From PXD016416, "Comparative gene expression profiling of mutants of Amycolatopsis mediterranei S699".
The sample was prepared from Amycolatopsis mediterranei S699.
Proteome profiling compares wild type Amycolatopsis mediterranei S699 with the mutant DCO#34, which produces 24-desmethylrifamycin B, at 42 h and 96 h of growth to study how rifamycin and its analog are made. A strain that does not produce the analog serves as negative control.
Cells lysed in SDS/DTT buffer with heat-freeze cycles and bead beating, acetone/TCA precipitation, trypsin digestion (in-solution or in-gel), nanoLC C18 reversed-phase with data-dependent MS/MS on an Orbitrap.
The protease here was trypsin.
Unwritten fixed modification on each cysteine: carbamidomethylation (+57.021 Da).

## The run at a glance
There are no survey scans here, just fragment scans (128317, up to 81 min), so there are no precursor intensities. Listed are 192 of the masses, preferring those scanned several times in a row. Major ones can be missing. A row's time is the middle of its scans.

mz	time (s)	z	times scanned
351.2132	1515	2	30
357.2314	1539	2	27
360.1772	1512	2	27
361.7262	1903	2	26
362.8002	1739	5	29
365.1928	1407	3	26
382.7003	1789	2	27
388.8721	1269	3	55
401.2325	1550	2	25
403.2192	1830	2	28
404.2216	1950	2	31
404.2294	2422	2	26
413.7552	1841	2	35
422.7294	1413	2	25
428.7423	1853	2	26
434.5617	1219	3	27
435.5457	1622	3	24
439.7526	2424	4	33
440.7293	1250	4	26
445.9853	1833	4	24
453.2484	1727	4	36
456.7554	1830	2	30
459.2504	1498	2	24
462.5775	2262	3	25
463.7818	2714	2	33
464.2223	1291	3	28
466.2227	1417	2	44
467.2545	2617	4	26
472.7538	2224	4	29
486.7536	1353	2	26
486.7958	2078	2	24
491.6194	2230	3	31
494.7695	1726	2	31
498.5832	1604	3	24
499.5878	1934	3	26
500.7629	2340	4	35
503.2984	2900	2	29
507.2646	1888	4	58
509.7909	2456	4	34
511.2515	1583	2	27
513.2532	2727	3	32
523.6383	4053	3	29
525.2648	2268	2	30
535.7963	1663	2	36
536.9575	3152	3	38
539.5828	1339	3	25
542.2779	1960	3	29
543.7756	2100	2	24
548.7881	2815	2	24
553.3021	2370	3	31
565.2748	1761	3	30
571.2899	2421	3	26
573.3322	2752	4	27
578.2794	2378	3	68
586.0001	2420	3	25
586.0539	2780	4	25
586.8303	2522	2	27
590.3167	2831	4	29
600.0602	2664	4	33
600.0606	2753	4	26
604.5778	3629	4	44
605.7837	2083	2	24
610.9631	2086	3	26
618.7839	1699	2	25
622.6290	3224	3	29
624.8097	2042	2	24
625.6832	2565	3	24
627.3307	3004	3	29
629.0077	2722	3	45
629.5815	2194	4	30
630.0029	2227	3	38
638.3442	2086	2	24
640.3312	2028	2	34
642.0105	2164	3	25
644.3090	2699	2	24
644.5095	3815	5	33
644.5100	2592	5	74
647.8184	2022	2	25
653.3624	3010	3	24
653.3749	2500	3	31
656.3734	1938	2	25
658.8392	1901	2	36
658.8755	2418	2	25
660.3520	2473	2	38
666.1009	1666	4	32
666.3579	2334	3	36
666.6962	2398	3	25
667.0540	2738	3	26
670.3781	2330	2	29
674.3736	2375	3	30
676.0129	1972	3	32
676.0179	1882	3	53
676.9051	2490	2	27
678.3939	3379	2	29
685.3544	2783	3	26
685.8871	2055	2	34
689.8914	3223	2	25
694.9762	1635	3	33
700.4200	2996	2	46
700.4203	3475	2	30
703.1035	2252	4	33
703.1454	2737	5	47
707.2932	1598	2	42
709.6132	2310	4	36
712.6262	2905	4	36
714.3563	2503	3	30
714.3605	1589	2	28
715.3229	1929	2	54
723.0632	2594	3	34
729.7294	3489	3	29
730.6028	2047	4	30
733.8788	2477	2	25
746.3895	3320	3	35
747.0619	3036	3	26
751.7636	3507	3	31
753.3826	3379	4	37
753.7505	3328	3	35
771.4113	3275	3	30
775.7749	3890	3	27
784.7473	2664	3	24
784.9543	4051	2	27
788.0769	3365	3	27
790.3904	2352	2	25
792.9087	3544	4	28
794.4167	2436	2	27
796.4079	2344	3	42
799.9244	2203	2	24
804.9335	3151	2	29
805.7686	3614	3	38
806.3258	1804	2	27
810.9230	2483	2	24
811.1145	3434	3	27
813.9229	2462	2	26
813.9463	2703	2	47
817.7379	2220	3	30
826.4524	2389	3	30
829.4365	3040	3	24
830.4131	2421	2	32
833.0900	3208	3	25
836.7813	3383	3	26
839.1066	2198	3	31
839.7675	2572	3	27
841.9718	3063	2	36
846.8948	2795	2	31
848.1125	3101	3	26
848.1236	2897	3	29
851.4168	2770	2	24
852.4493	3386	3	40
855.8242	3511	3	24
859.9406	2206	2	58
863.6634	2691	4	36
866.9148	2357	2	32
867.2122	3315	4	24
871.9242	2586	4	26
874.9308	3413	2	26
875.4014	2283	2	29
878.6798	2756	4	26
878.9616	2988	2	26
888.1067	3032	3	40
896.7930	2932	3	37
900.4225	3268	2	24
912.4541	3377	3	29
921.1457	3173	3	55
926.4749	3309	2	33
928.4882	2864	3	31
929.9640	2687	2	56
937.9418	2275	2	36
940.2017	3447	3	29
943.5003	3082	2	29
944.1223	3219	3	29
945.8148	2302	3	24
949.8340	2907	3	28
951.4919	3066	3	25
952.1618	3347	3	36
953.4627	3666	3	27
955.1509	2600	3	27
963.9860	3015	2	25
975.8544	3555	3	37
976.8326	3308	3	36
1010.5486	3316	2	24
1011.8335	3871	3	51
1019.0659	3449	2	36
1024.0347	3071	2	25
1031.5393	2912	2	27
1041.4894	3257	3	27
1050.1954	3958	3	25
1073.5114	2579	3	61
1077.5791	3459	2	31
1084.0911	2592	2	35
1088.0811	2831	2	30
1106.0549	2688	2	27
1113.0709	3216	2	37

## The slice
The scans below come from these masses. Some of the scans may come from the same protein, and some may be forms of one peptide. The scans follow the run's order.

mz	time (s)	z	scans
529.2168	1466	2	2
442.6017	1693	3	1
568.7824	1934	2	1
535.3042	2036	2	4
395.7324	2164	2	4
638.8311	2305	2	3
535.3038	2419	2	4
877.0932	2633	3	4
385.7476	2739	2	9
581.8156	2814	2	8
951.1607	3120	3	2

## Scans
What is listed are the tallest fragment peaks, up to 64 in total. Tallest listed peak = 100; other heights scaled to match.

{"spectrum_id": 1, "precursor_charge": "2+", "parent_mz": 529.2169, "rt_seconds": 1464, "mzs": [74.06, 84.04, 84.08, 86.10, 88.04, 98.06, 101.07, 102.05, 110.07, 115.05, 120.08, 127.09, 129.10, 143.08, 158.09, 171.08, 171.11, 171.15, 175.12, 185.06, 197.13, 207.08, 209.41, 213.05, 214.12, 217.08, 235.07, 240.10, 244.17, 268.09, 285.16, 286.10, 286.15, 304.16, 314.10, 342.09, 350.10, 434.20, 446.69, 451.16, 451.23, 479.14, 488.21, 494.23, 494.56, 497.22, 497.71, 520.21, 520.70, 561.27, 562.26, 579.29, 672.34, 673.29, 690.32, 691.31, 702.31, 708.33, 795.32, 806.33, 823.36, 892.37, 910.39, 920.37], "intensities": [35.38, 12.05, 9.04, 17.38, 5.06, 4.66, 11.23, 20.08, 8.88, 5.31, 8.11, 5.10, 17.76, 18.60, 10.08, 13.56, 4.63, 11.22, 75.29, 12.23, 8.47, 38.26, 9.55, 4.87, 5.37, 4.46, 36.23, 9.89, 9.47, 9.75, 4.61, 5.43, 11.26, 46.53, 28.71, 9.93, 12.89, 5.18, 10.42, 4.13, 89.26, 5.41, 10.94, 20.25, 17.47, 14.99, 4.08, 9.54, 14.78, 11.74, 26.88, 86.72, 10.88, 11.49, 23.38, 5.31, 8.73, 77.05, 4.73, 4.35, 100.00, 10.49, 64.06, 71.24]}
Identified fragments:
  84.04 immonium E-18
  88.04 immonium D
  101.07 immonium Q
  102.05 immonium E
  120.08 immonium F
  158.09 y1-17
  171.08 b2-64
  175.12 y1
  207.08 a2
  235.07 b2
  286.10 b3-64
  286.15 y2-18
  304.16 y2
  350.10 b3
  434.20 y3-17
  446.69 y7-18^2
  451.23 y3
  479.14 b4
  497.22 prec-64^2
  520.21 prec-18^2
  520.70 prec-17^2
  561.27 y4-18
  562.26 y4-17
  579.29 y4
  690.32 y5-18
  691.31 y5-17
  708.33 y5
  806.33 y6-17
  823.36 y6
  910.39 y7
Sequence: M[Oxidation]SDEQFER (99%)

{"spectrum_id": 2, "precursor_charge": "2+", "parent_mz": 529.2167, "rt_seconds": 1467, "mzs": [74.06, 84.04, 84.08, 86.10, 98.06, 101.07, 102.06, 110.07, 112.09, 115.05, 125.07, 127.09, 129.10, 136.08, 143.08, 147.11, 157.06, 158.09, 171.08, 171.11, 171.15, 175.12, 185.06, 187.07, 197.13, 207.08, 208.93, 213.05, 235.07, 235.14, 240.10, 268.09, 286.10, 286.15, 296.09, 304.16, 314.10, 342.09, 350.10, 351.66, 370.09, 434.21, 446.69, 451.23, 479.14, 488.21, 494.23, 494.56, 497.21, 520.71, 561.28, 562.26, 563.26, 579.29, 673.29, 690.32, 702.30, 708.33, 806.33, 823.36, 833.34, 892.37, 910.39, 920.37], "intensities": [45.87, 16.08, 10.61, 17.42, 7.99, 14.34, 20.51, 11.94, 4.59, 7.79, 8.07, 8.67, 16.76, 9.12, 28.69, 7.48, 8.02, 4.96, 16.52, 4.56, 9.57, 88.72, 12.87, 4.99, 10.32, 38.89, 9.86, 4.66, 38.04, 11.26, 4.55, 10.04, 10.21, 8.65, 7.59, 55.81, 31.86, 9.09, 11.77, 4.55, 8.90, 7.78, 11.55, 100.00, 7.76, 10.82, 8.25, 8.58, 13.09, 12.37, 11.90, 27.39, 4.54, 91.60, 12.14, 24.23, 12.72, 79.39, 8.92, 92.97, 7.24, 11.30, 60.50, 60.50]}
Same precursor as scan 1 and at about the same time. Shared peaks include that scan's b4, y1, y2, y3, y4, y5, y6 and y7.
Identified fragments:
  84.04 immonium E-18
  101.07 immonium Q
  102.06 immonium E
  112.09 immonium R-17
  158.09 y1-17
  171.08 b2-64
  175.12 y1
  207.08 a2
  235.07 b2
  286.10 b3-64
  286.15 y2-18
  304.16 y2
  350.10 b3
  434.21 y3-17
  446.69 y7-18^2
  451.23 y3
  479.14 b4
  497.21 prec-64^2
  561.28 y4-18
  562.26 y4-17
  579.29 y4
  690.32 y5-18
  708.33 y5
  806.33 y6-17
  823.36 y6
  892.37 y7-18
  910.39 y7
Sequence: M[Oxidation]SDEQFER (99%)

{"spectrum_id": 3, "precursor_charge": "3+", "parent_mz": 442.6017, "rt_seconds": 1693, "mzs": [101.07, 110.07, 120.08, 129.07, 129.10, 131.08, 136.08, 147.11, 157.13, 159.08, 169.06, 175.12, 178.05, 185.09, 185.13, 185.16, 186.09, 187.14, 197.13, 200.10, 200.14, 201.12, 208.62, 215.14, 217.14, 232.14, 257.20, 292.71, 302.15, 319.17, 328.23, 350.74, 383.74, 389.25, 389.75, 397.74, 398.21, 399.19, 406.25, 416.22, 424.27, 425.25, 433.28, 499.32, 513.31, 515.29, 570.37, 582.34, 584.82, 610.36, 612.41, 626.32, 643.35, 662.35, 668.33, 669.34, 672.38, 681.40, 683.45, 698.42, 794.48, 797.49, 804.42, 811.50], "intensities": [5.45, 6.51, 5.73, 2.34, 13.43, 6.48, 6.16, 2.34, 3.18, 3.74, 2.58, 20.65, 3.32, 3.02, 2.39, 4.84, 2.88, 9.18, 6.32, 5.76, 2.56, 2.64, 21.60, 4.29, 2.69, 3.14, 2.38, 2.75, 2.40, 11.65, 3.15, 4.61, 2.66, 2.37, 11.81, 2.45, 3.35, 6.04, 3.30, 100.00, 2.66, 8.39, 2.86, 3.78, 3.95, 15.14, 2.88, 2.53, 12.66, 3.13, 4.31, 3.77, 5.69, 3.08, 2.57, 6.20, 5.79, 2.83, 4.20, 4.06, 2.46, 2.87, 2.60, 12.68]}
Identified fragments:
  101.07 immonium Q
  129.10 b2^2
  157.13 int. LA-28
  175.12 y1
  185.09 int. PS
  185.13 int. LA
  197.13 int. VP
  200.10 y4-17^2
  208.62 y4^2
  232.14 y2
  257.20 b2
  302.15 y3-17
  319.17 y3
  397.74 b7-17^2
  398.21 y4-18
  399.19 y4-17
  406.25 b7^2
  416.22 y4
  499.32 b4
  515.29 y5
  612.41 b5
  643.35 y6
  683.45 b6
  794.48 b7-17
  811.50 b7
Sequence: KKEILAQVPSGR (99%)

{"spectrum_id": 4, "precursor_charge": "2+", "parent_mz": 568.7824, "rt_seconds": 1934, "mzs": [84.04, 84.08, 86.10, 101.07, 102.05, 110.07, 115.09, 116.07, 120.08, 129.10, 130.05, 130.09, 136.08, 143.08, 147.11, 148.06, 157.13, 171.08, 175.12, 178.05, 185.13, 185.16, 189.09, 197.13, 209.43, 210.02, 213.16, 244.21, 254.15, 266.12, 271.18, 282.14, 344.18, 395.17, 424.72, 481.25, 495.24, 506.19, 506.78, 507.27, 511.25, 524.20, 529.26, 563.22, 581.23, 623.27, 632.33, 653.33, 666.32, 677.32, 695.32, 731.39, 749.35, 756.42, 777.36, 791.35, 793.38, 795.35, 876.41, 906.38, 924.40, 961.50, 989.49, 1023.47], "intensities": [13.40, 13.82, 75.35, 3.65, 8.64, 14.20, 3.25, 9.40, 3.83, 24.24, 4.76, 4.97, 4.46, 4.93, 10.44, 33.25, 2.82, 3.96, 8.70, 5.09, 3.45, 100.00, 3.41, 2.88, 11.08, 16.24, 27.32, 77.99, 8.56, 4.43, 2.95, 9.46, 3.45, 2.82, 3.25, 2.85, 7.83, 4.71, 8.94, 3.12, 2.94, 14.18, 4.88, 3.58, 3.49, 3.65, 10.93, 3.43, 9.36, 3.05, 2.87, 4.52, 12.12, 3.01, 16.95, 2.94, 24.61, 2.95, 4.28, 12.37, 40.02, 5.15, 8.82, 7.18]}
Identified fragments:
  84.04 immonium E-18
  86.10 immonium L/I
  101.07 immonium Q
  102.05 immonium E
  110.07 immonium H
  130.05 y1-18
  148.06 y1
  185.16 a2
  197.13 int. PV
  213.16 b2
  254.15 int. GPV
  266.12 int. HQ
  344.18 y3
  395.17 int. EHQ
  511.25 y5-18
  524.20 int. EEHQ
  529.26 y5
  666.32 y6
  777.36 y7-18
  793.38 b7
  795.35 y7
  906.38 y8-18
  924.40 y8
  989.49 b9
  1023.47 y9
Sequence: LVEEHQGPVE (99%)

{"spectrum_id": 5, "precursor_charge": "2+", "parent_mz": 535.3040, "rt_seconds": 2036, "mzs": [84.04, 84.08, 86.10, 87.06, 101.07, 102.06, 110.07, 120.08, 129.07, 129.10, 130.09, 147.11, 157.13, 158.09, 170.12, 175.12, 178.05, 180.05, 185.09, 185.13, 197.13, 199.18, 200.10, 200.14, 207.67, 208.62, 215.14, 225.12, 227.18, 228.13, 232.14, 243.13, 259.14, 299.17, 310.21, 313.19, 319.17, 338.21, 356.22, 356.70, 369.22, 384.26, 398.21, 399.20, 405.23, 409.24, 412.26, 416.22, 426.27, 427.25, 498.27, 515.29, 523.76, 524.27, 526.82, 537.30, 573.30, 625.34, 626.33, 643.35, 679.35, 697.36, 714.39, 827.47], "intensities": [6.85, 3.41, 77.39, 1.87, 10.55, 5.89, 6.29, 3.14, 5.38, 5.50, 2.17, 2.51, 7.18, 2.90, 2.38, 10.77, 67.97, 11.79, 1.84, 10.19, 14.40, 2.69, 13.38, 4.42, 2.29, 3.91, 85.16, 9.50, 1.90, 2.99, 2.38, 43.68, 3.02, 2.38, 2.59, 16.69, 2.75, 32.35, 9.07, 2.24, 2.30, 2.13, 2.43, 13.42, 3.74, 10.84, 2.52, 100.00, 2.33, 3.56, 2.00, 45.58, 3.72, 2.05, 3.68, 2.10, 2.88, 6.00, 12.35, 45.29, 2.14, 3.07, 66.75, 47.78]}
Compared with scan 3, the neutral mass is about 256.19 Da lighter. Shared peaks include that scan's y1, y2, y3, y4, y5 and y6. Shifted by that mass: scan 3's b4 to 243.13 (b2 here), b6 to 427.25 (b4 here).
Identified fragments:
  84.04 immonium E-18
  86.10 immonium L/I
  101.07 immonium Q
  102.06 a1
  157.13 int. LA-28
  158.09 y1-17
  175.12 y1
  185.09 int. PS
  185.13 int. LA
  197.13 int. VP
  199.18 int. IL-28
  200.10 int. AQ
  200.14 int. QV-28
  215.14 a2
  225.12 b2-18
  227.18 int. IL
  228.13 int. QV
  232.14 y2
  243.13 b2
  299.17 int. AQV
  313.19 int. LAQ
  319.17 y3
  338.21 b3-18
  398.21 y4-18
  399.20 y4-17
  409.24 b4-18
  412.26 int. LAQV
  416.22 y4
  426.27 int. ILAQ
  427.25 b4
  498.27 y5-17
  515.29 y5
  537.30 b5-18
  625.34 y6-18
  626.33 y6-17
  643.35 y6
  697.36 y7-17
  714.39 y7
  827.47 y8
Sequence: EILAQVPSGR (99%)

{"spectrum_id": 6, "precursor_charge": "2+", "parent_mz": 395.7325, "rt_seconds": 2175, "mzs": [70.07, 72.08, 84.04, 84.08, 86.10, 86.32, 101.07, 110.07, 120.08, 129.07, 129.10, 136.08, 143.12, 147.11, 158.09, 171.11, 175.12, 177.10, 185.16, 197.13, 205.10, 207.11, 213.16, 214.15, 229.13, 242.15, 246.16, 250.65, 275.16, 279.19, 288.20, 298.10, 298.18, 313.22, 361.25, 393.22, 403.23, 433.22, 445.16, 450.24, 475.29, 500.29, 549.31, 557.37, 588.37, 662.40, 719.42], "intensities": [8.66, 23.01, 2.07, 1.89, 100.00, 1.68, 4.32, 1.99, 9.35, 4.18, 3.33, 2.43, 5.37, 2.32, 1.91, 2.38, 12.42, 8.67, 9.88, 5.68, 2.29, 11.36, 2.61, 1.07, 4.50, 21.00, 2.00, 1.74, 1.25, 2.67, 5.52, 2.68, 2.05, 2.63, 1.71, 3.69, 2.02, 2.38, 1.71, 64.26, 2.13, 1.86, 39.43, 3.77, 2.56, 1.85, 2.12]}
Identified fragments:
  72.08 immonium V
  86.10 immonium L/I
  101.07 a2
  120.08 immonium F
  129.07 b2
  143.12 int. GL-28
  158.09 y1-17
  171.11 int. GL
  175.12 y1
  177.10 int. GF-28
  185.16 int. LV-28
  205.10 int. GF
  213.16 int. LV
  214.15 a3
  229.13 y2-17
  242.15 b3
  246.16 y2
  275.16 y5^2
  393.22 y3
  433.22 y4-17
  450.24 y4
  549.31 y5
  662.40 y6
  719.42 y7
Sequence: AGLVGFAR (99%)

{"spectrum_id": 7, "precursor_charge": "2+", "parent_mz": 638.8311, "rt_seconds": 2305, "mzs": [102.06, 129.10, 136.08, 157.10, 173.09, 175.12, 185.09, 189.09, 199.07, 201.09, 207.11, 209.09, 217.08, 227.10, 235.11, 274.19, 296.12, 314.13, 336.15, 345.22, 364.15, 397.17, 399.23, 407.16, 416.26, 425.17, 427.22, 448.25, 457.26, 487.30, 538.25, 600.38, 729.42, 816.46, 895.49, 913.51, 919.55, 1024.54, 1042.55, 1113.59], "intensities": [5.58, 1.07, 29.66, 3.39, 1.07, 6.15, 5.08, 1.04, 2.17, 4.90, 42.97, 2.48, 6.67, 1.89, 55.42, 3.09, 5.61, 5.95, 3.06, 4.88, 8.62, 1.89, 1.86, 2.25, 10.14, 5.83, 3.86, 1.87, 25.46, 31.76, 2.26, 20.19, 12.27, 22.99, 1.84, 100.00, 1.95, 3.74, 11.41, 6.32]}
Identified fragments:
  102.06 immonium E
  136.08 immonium Y
  157.10 int. PS-28
  173.09 int. AE-28
  175.12 y1
  185.09 int. PS
  189.09 int. SE-28
  199.07 int. SE-18
  201.09 int. AE
  207.11 a2
  209.09 int. EP-18
  217.08 int. SE
  227.10 int. EP
  235.11 b2
  274.19 y2
  296.12 int. EPS-18
  314.13 int. EPS
  336.15 a3
  345.22 y3
  364.15 b3
  416.26 y4
  427.22 int. PSEI
  448.25 y9-18^2
  457.26 y9^2
  487.30 y5
  600.38 y6
  729.42 y7
  816.46 y8
  895.49 y9-18
  913.51 y9
  1024.54 y10-18
  1042.55 y10
  1113.59 y11
Sequence: YAEPSEIAAAVR (99%)

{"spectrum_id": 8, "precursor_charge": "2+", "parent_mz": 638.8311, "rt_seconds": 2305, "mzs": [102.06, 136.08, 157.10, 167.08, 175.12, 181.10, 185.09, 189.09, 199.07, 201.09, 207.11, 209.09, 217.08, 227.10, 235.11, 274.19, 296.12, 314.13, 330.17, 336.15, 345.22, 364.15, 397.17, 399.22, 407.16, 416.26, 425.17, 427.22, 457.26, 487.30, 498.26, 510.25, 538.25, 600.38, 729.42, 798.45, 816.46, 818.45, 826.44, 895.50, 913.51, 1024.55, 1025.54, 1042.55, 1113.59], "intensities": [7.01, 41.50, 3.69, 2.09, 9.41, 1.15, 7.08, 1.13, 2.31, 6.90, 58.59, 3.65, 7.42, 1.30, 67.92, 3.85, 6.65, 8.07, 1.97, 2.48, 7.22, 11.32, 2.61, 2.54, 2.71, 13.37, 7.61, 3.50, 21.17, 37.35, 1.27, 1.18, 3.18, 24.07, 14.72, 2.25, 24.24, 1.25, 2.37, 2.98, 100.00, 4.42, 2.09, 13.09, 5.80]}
Same precursor as scan 7 and at about the same time. Shared peaks include scan 7's y5, y6, y7, y8, y9, y9^2, y10 and y11.
Identified fragments:
  102.06 immonium E
  136.08 immonium Y
  157.10 int. PS-28
  167.08 int. PS-18
  175.12 y1
  185.09 int. PS
  189.09 int. SE-28
  199.07 int. SE-18
  201.09 int. AE
  207.11 a2
  209.09 int. EP-18
  217.08 int. SE
  227.10 int. EP
  235.11 b2
  274.19 y2
  296.12 int. EPS-18
  314.13 int. EPS
  330.17 int. SEI
  336.15 a3
  345.22 y3
  364.15 b3
  416.26 y4
  427.22 int. PSEI
  457.26 y9^2
  487.30 y5
  498.26 int. PSEIA
  600.38 y6
  729.42 y7
  798.45 y8-18
  816.46 y8
  895.50 y9-18
  913.51 y9
  1024.55 y10-18
  1042.55 y10
  1113.59 y11
Sequence: YAEPSEIAAAVR (99%)

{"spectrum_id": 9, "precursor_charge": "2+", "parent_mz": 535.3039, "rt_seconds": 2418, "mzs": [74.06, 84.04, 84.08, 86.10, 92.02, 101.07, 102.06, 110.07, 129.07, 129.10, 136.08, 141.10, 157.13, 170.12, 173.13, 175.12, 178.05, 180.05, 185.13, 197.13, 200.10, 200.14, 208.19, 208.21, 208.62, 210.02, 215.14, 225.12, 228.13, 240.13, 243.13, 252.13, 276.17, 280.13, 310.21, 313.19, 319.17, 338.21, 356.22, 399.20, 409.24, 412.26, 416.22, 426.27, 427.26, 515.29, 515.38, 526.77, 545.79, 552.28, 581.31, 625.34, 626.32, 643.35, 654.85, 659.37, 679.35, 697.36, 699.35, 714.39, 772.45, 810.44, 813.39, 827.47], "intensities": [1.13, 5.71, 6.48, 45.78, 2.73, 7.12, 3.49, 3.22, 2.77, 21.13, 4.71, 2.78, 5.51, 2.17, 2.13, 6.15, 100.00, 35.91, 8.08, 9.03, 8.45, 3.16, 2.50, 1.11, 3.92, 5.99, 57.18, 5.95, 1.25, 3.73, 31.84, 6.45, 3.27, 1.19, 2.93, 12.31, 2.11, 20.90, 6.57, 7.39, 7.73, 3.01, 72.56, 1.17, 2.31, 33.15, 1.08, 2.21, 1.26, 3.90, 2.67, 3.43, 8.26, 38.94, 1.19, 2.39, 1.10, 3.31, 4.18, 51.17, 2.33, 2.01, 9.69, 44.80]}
The same precursor as scan 5, but 6 min later. The peaks in common include that scan's b4, y1, y3, y4, y5, y6, y7 and y8.
Identified fragments:
  84.04 immonium E-18
  86.10 immonium L/I
  101.07 immonium Q
  102.06 a1
  157.13 int. LA-28
  175.12 y1
  185.13 int. LA
  197.13 int. VP
  200.10 int. AQ
  200.14 int. QV-28
  215.14 a2
  225.12 b2-18
  228.13 int. QV
  243.13 b2
  313.19 int. LAQ
  319.17 y3
  338.21 b3-18
  399.20 y4-17
  409.24 b4-18
  412.26 int. LAQV
  416.22 y4
  426.27 int. ILAQ
  427.26 b4
  515.29 y5
  625.34 y6-18
  626.32 y6-17
  643.35 y6
  697.36 y7-17
  714.39 y7
  810.44 y8-17
  827.47 y8
Sequence: EILAQVPSGR (99%)

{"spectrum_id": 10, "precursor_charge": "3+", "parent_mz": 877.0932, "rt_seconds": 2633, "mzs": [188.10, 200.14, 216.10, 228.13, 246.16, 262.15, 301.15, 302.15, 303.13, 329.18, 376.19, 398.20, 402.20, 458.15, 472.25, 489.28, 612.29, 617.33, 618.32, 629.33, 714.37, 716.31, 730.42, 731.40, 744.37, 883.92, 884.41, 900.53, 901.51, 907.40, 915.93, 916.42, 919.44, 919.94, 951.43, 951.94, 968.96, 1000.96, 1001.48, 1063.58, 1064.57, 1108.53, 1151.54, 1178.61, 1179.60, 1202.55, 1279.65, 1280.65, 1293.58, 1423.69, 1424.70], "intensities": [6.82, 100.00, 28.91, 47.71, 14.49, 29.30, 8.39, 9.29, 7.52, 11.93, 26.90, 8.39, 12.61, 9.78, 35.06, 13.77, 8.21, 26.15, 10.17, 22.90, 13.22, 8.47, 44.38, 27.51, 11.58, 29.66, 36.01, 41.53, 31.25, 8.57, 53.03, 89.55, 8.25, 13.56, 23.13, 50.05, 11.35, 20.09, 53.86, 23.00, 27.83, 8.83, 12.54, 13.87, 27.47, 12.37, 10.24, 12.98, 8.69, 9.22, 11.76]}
Identified fragments:
  188.10 y3^2
  200.14 a2
  228.13 b2
  246.16 y2
  301.15 int. SNV
  302.15 int. PGF
  303.13 int. TSN
  329.18 b3
  402.20 int. TSNV
  472.25 y4
  612.29 b6-17
  629.33 b6
  714.37 y6
  883.92 y16-64^2
  884.41 y16-64^2 M+1
  907.40 y16-17^2
  915.93 y16^2
  919.44 y17-64^2
  919.94 y17-64^2 M+1
  951.43 y17^2
  951.94 y17^2 M+1
  1000.96 y18^2
  1293.58 y11
Sequence: NITSNVVAPGFVHTDM[Oxidation]TDELPEAR (90%)
Another precursor seems to contribute: NTDGSTDYGILQINSR/2 at m/z 877.42, with b2 216.10, y2 262.15, y3 376.19, y4 489.28, y5 617.33, y6 730.42, y8 900.53, y10 1178.61

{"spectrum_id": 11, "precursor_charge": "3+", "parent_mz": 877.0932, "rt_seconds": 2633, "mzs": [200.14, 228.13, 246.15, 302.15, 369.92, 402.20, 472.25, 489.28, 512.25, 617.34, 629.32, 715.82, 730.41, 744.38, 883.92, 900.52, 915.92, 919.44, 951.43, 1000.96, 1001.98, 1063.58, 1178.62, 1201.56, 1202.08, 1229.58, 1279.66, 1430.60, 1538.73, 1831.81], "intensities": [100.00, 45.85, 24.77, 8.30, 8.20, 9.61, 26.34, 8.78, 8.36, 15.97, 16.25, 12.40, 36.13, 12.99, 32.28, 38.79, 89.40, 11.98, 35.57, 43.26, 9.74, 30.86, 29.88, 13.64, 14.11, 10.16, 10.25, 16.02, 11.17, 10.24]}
Same precursor as scan 10 and at about the same time. The peaks in common include scan 10's b2, b6, y2, y4, y16^2, y17^2 and y18^2.
Identified fragments:
  200.14 a2
  228.13 b2
  246.15 y2
  402.20 int. TSNV
  472.25 y4
  512.25 b5-18
  629.32 b6
  715.82 y12^2
  883.92 y16-64^2
  915.92 y16^2
  919.44 y17-64^2
  951.43 y17^2
  1000.96 y18^2
  1201.56 y22^2
  1430.60 y12
Sequence: NITSNVVAPGFVHTDM[Oxidation]TDELPEAR (90%)
Another precursor seems to contribute: NTDGSTDYGILQINSR/2 at m/z 877.42, with y5 617.34, y6 730.41, y8 900.52, y9 1063.58, y11 1279.66, y14 1538.73

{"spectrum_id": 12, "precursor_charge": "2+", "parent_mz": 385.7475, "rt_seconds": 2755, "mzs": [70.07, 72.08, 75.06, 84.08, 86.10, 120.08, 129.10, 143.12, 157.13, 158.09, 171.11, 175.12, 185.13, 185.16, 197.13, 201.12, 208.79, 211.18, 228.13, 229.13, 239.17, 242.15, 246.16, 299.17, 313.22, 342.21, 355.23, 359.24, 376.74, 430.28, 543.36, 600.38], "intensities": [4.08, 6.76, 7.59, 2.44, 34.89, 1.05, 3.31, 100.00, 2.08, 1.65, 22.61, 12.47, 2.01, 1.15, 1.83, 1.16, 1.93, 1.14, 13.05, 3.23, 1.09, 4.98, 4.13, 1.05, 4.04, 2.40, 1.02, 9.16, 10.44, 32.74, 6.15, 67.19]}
Identified fragments:
  86.10 immonium L/I
  143.12 a2
  157.13 int. LA-28
  158.09 y1-17
  171.11 b2
  175.12 y1
  185.13 int. LA
  228.13 b3
  229.13 y2-17
  242.15 int. GLA
  246.16 y2
  342.21 y3-17
  355.23 int. IGLA
  359.24 y3
  376.74 prec-18^2
  430.28 y4
  543.36 y5
  600.38 y6
Sequence: GIGLAIAR (95%)

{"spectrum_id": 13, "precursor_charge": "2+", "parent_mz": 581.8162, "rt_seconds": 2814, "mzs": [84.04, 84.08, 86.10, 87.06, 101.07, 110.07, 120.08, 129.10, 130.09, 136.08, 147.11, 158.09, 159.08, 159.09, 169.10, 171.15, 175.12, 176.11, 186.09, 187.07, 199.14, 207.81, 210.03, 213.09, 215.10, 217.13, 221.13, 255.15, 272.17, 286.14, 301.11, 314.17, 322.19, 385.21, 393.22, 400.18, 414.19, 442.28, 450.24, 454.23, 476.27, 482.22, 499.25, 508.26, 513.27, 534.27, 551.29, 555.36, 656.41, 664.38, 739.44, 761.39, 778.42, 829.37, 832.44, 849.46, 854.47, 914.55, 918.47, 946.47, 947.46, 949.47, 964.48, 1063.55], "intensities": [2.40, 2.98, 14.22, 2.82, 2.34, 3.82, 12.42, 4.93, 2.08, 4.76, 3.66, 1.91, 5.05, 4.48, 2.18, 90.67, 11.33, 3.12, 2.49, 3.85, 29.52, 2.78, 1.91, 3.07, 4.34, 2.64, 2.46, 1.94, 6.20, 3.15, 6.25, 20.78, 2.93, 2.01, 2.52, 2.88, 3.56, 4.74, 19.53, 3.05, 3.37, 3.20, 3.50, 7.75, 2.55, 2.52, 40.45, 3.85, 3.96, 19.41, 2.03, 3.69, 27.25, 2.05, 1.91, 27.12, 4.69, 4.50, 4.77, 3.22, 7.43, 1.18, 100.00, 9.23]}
Identified fragments:
  86.10 immonium L/I
  87.06 immonium N
  120.08 immonium F
  158.09 y1-17
  159.08 int. TG
  171.15 a2
  175.12 y1
  186.09 int. AN
  187.07 int. DA
  199.14 b2
  215.10 int. VD
  286.14 int. VDA
  301.11 int. DAN
  314.17 b3
  322.19 y2
  385.21 b4
  393.22 y3
  400.18 int. VDAN
  414.19 int. DANL
  450.24 y4
  482.22 b5-17
  499.25 b5
  534.27 y5-17
  551.29 y5
  664.38 y6
  761.39 y7-17
  778.42 y7
  832.44 y8-17
  849.46 y8
  946.47 y9-18
  947.46 y9-17
  964.48 y9
  1063.55 y10
Sequence: VVDANLTGAFR (99%)

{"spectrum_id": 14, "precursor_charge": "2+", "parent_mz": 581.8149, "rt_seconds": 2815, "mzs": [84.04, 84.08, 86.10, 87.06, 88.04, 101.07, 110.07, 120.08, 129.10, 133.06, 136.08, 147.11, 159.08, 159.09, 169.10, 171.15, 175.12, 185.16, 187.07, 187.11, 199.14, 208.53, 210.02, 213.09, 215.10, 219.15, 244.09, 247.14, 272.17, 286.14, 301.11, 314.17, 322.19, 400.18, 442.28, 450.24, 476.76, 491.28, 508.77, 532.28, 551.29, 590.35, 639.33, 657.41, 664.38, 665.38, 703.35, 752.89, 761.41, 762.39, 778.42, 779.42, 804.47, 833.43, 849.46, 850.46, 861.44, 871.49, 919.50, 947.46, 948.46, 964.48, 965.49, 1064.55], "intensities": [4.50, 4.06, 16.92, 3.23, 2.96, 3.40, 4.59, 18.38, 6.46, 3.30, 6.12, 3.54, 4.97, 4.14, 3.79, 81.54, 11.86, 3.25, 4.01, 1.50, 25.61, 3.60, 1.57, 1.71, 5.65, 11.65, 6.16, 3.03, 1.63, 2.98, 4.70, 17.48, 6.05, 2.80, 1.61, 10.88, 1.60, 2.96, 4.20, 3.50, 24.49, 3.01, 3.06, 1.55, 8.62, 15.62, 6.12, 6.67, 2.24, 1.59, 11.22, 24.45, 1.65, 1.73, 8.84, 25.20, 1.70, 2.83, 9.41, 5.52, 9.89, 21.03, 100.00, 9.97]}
Same precursor as scan 13 and at about the same time. The peaks in common include that scan's y1, y2, y4, y5, y6, y7, y8 and y9.
Identified fragments:
  86.10 immonium L/I
  87.06 immonium N
  88.04 immonium D
  120.08 immonium F
  159.08 int. TG
  171.15 a2
  175.12 y1
  187.07 int. DA
  187.11 int. VD-28
  199.14 b2
  215.10 int. VD
  286.14 int. VDA
  301.11 int. DAN
  314.17 b3
  322.19 y2
  400.18 int. VDAN
  450.24 y4
  551.29 y5
  664.38 y6
  778.42 y7
  849.46 y8
  947.46 y9-17
  964.48 y9
Sequence: VVDANLTGAFR (99%)

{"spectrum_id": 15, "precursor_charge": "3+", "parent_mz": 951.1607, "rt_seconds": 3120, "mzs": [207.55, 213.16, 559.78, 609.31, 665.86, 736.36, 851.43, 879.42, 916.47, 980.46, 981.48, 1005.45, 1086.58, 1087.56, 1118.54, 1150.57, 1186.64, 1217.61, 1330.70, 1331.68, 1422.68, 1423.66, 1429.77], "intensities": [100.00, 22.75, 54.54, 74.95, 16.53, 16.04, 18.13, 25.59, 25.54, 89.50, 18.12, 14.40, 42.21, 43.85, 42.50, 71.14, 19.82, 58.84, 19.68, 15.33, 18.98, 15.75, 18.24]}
Identified fragments:
  213.16 b2
  559.78 b10^2
  609.31 b11^2
  665.86 b12^2
  736.36 b6
  879.42 y7
  916.47 y8-64
  980.46 y8
  1086.58 y10-64
  1118.54 b10
  1150.57 y10
  1217.61 b11
  1330.70 b12
  1422.68 y13
  1429.77 b13
Sequence: LVEEHQGPVEVLVSNAGLTDDTLLM[Oxidation]R (90%)

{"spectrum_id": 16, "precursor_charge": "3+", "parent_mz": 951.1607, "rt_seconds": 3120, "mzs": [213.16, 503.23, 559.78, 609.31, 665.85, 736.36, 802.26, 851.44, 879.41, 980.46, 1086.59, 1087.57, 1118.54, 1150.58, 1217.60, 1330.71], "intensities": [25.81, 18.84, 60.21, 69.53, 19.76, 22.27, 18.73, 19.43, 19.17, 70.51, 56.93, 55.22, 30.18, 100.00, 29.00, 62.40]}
The same precursor as scan 15 and at about the same time. Shared peaks include that scan's b10^2, b11, b11^2, b12, b12^2, y7, y8 and y10.
Identified fragments:
  213.16 b2
  559.78 b10^2
  609.31 b11^2
  665.85 b12^2
  736.36 b6
  851.44 b16^2
  879.41 y7
  980.46 y8
  1118.54 b10
  1150.58 y10
  1217.60 b11
  1330.71 b12
Sequence: LVEEHQGPVEVLVSNAGLTDDTLLM[Oxidation]R (90%)

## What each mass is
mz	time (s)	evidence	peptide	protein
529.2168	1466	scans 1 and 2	M[Oxidation]SDEQFER	3-oxoacyl-[acyl-carrier-protein] reductase (A0A9R0UA44)
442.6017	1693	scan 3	KKEILAQVPSGR	3-oxoacyl-[acyl-carrier-protein] reductase (A0A9R0UA44)
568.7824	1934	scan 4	LVEEHQGPVE	3-oxoacyl-[acyl-carrier-protein] reductase (A0A9R0UA44)
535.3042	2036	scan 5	EILAQVPSGR	3-oxoacyl-[acyl-carrier-protein] reductase (A0A9R0UA44)
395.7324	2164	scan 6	AGLVGFAR	3-oxoacyl-[acyl-carrier-protein] reductase (A0A9R0UA44)
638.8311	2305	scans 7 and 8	YAEPSEIAAAVR	3-oxoacyl-[acyl-carrier-protein] reductase (A0A9R0UA44)
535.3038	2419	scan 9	EILAQVPSGR	3-oxoacyl-[acyl-carrier-protein] reductase (A0A9R0UA44)
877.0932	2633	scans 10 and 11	NITSNVVAPGFVHTDM[Oxidation]TDELPEAR	3-oxoacyl-[acyl-carrier-protein] reductase (A0A9R0UA44)
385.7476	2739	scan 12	GIGLAIAR	3-oxoacyl-[acyl-carrier-protein] reductase (A0A9R0UA44)
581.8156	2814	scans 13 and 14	VVDANLTGAFR	3-oxoacyl-[acyl-carrier-protein] reductase (A0A9R0UA44)
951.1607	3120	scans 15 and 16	LVEEHQGPVEVLVSNAGLTDDTLLM[Oxidation]R	3-oxoacyl-[acyl-carrier-protein] reductase (A0A9R0UA44)

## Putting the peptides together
- Scans 1, 2, 3, 4, 5, 6, 7, 8, 9, 10, 11, 12, 13, 14, 15 and 16: 10 peptides of 3-oxoacyl-[acyl-carrier-protein] reductase (RAM_25155, A0A9R0UA44). These scans cover residues 13-20, 61-105, 145-152 and 162-209 of its 234 residues.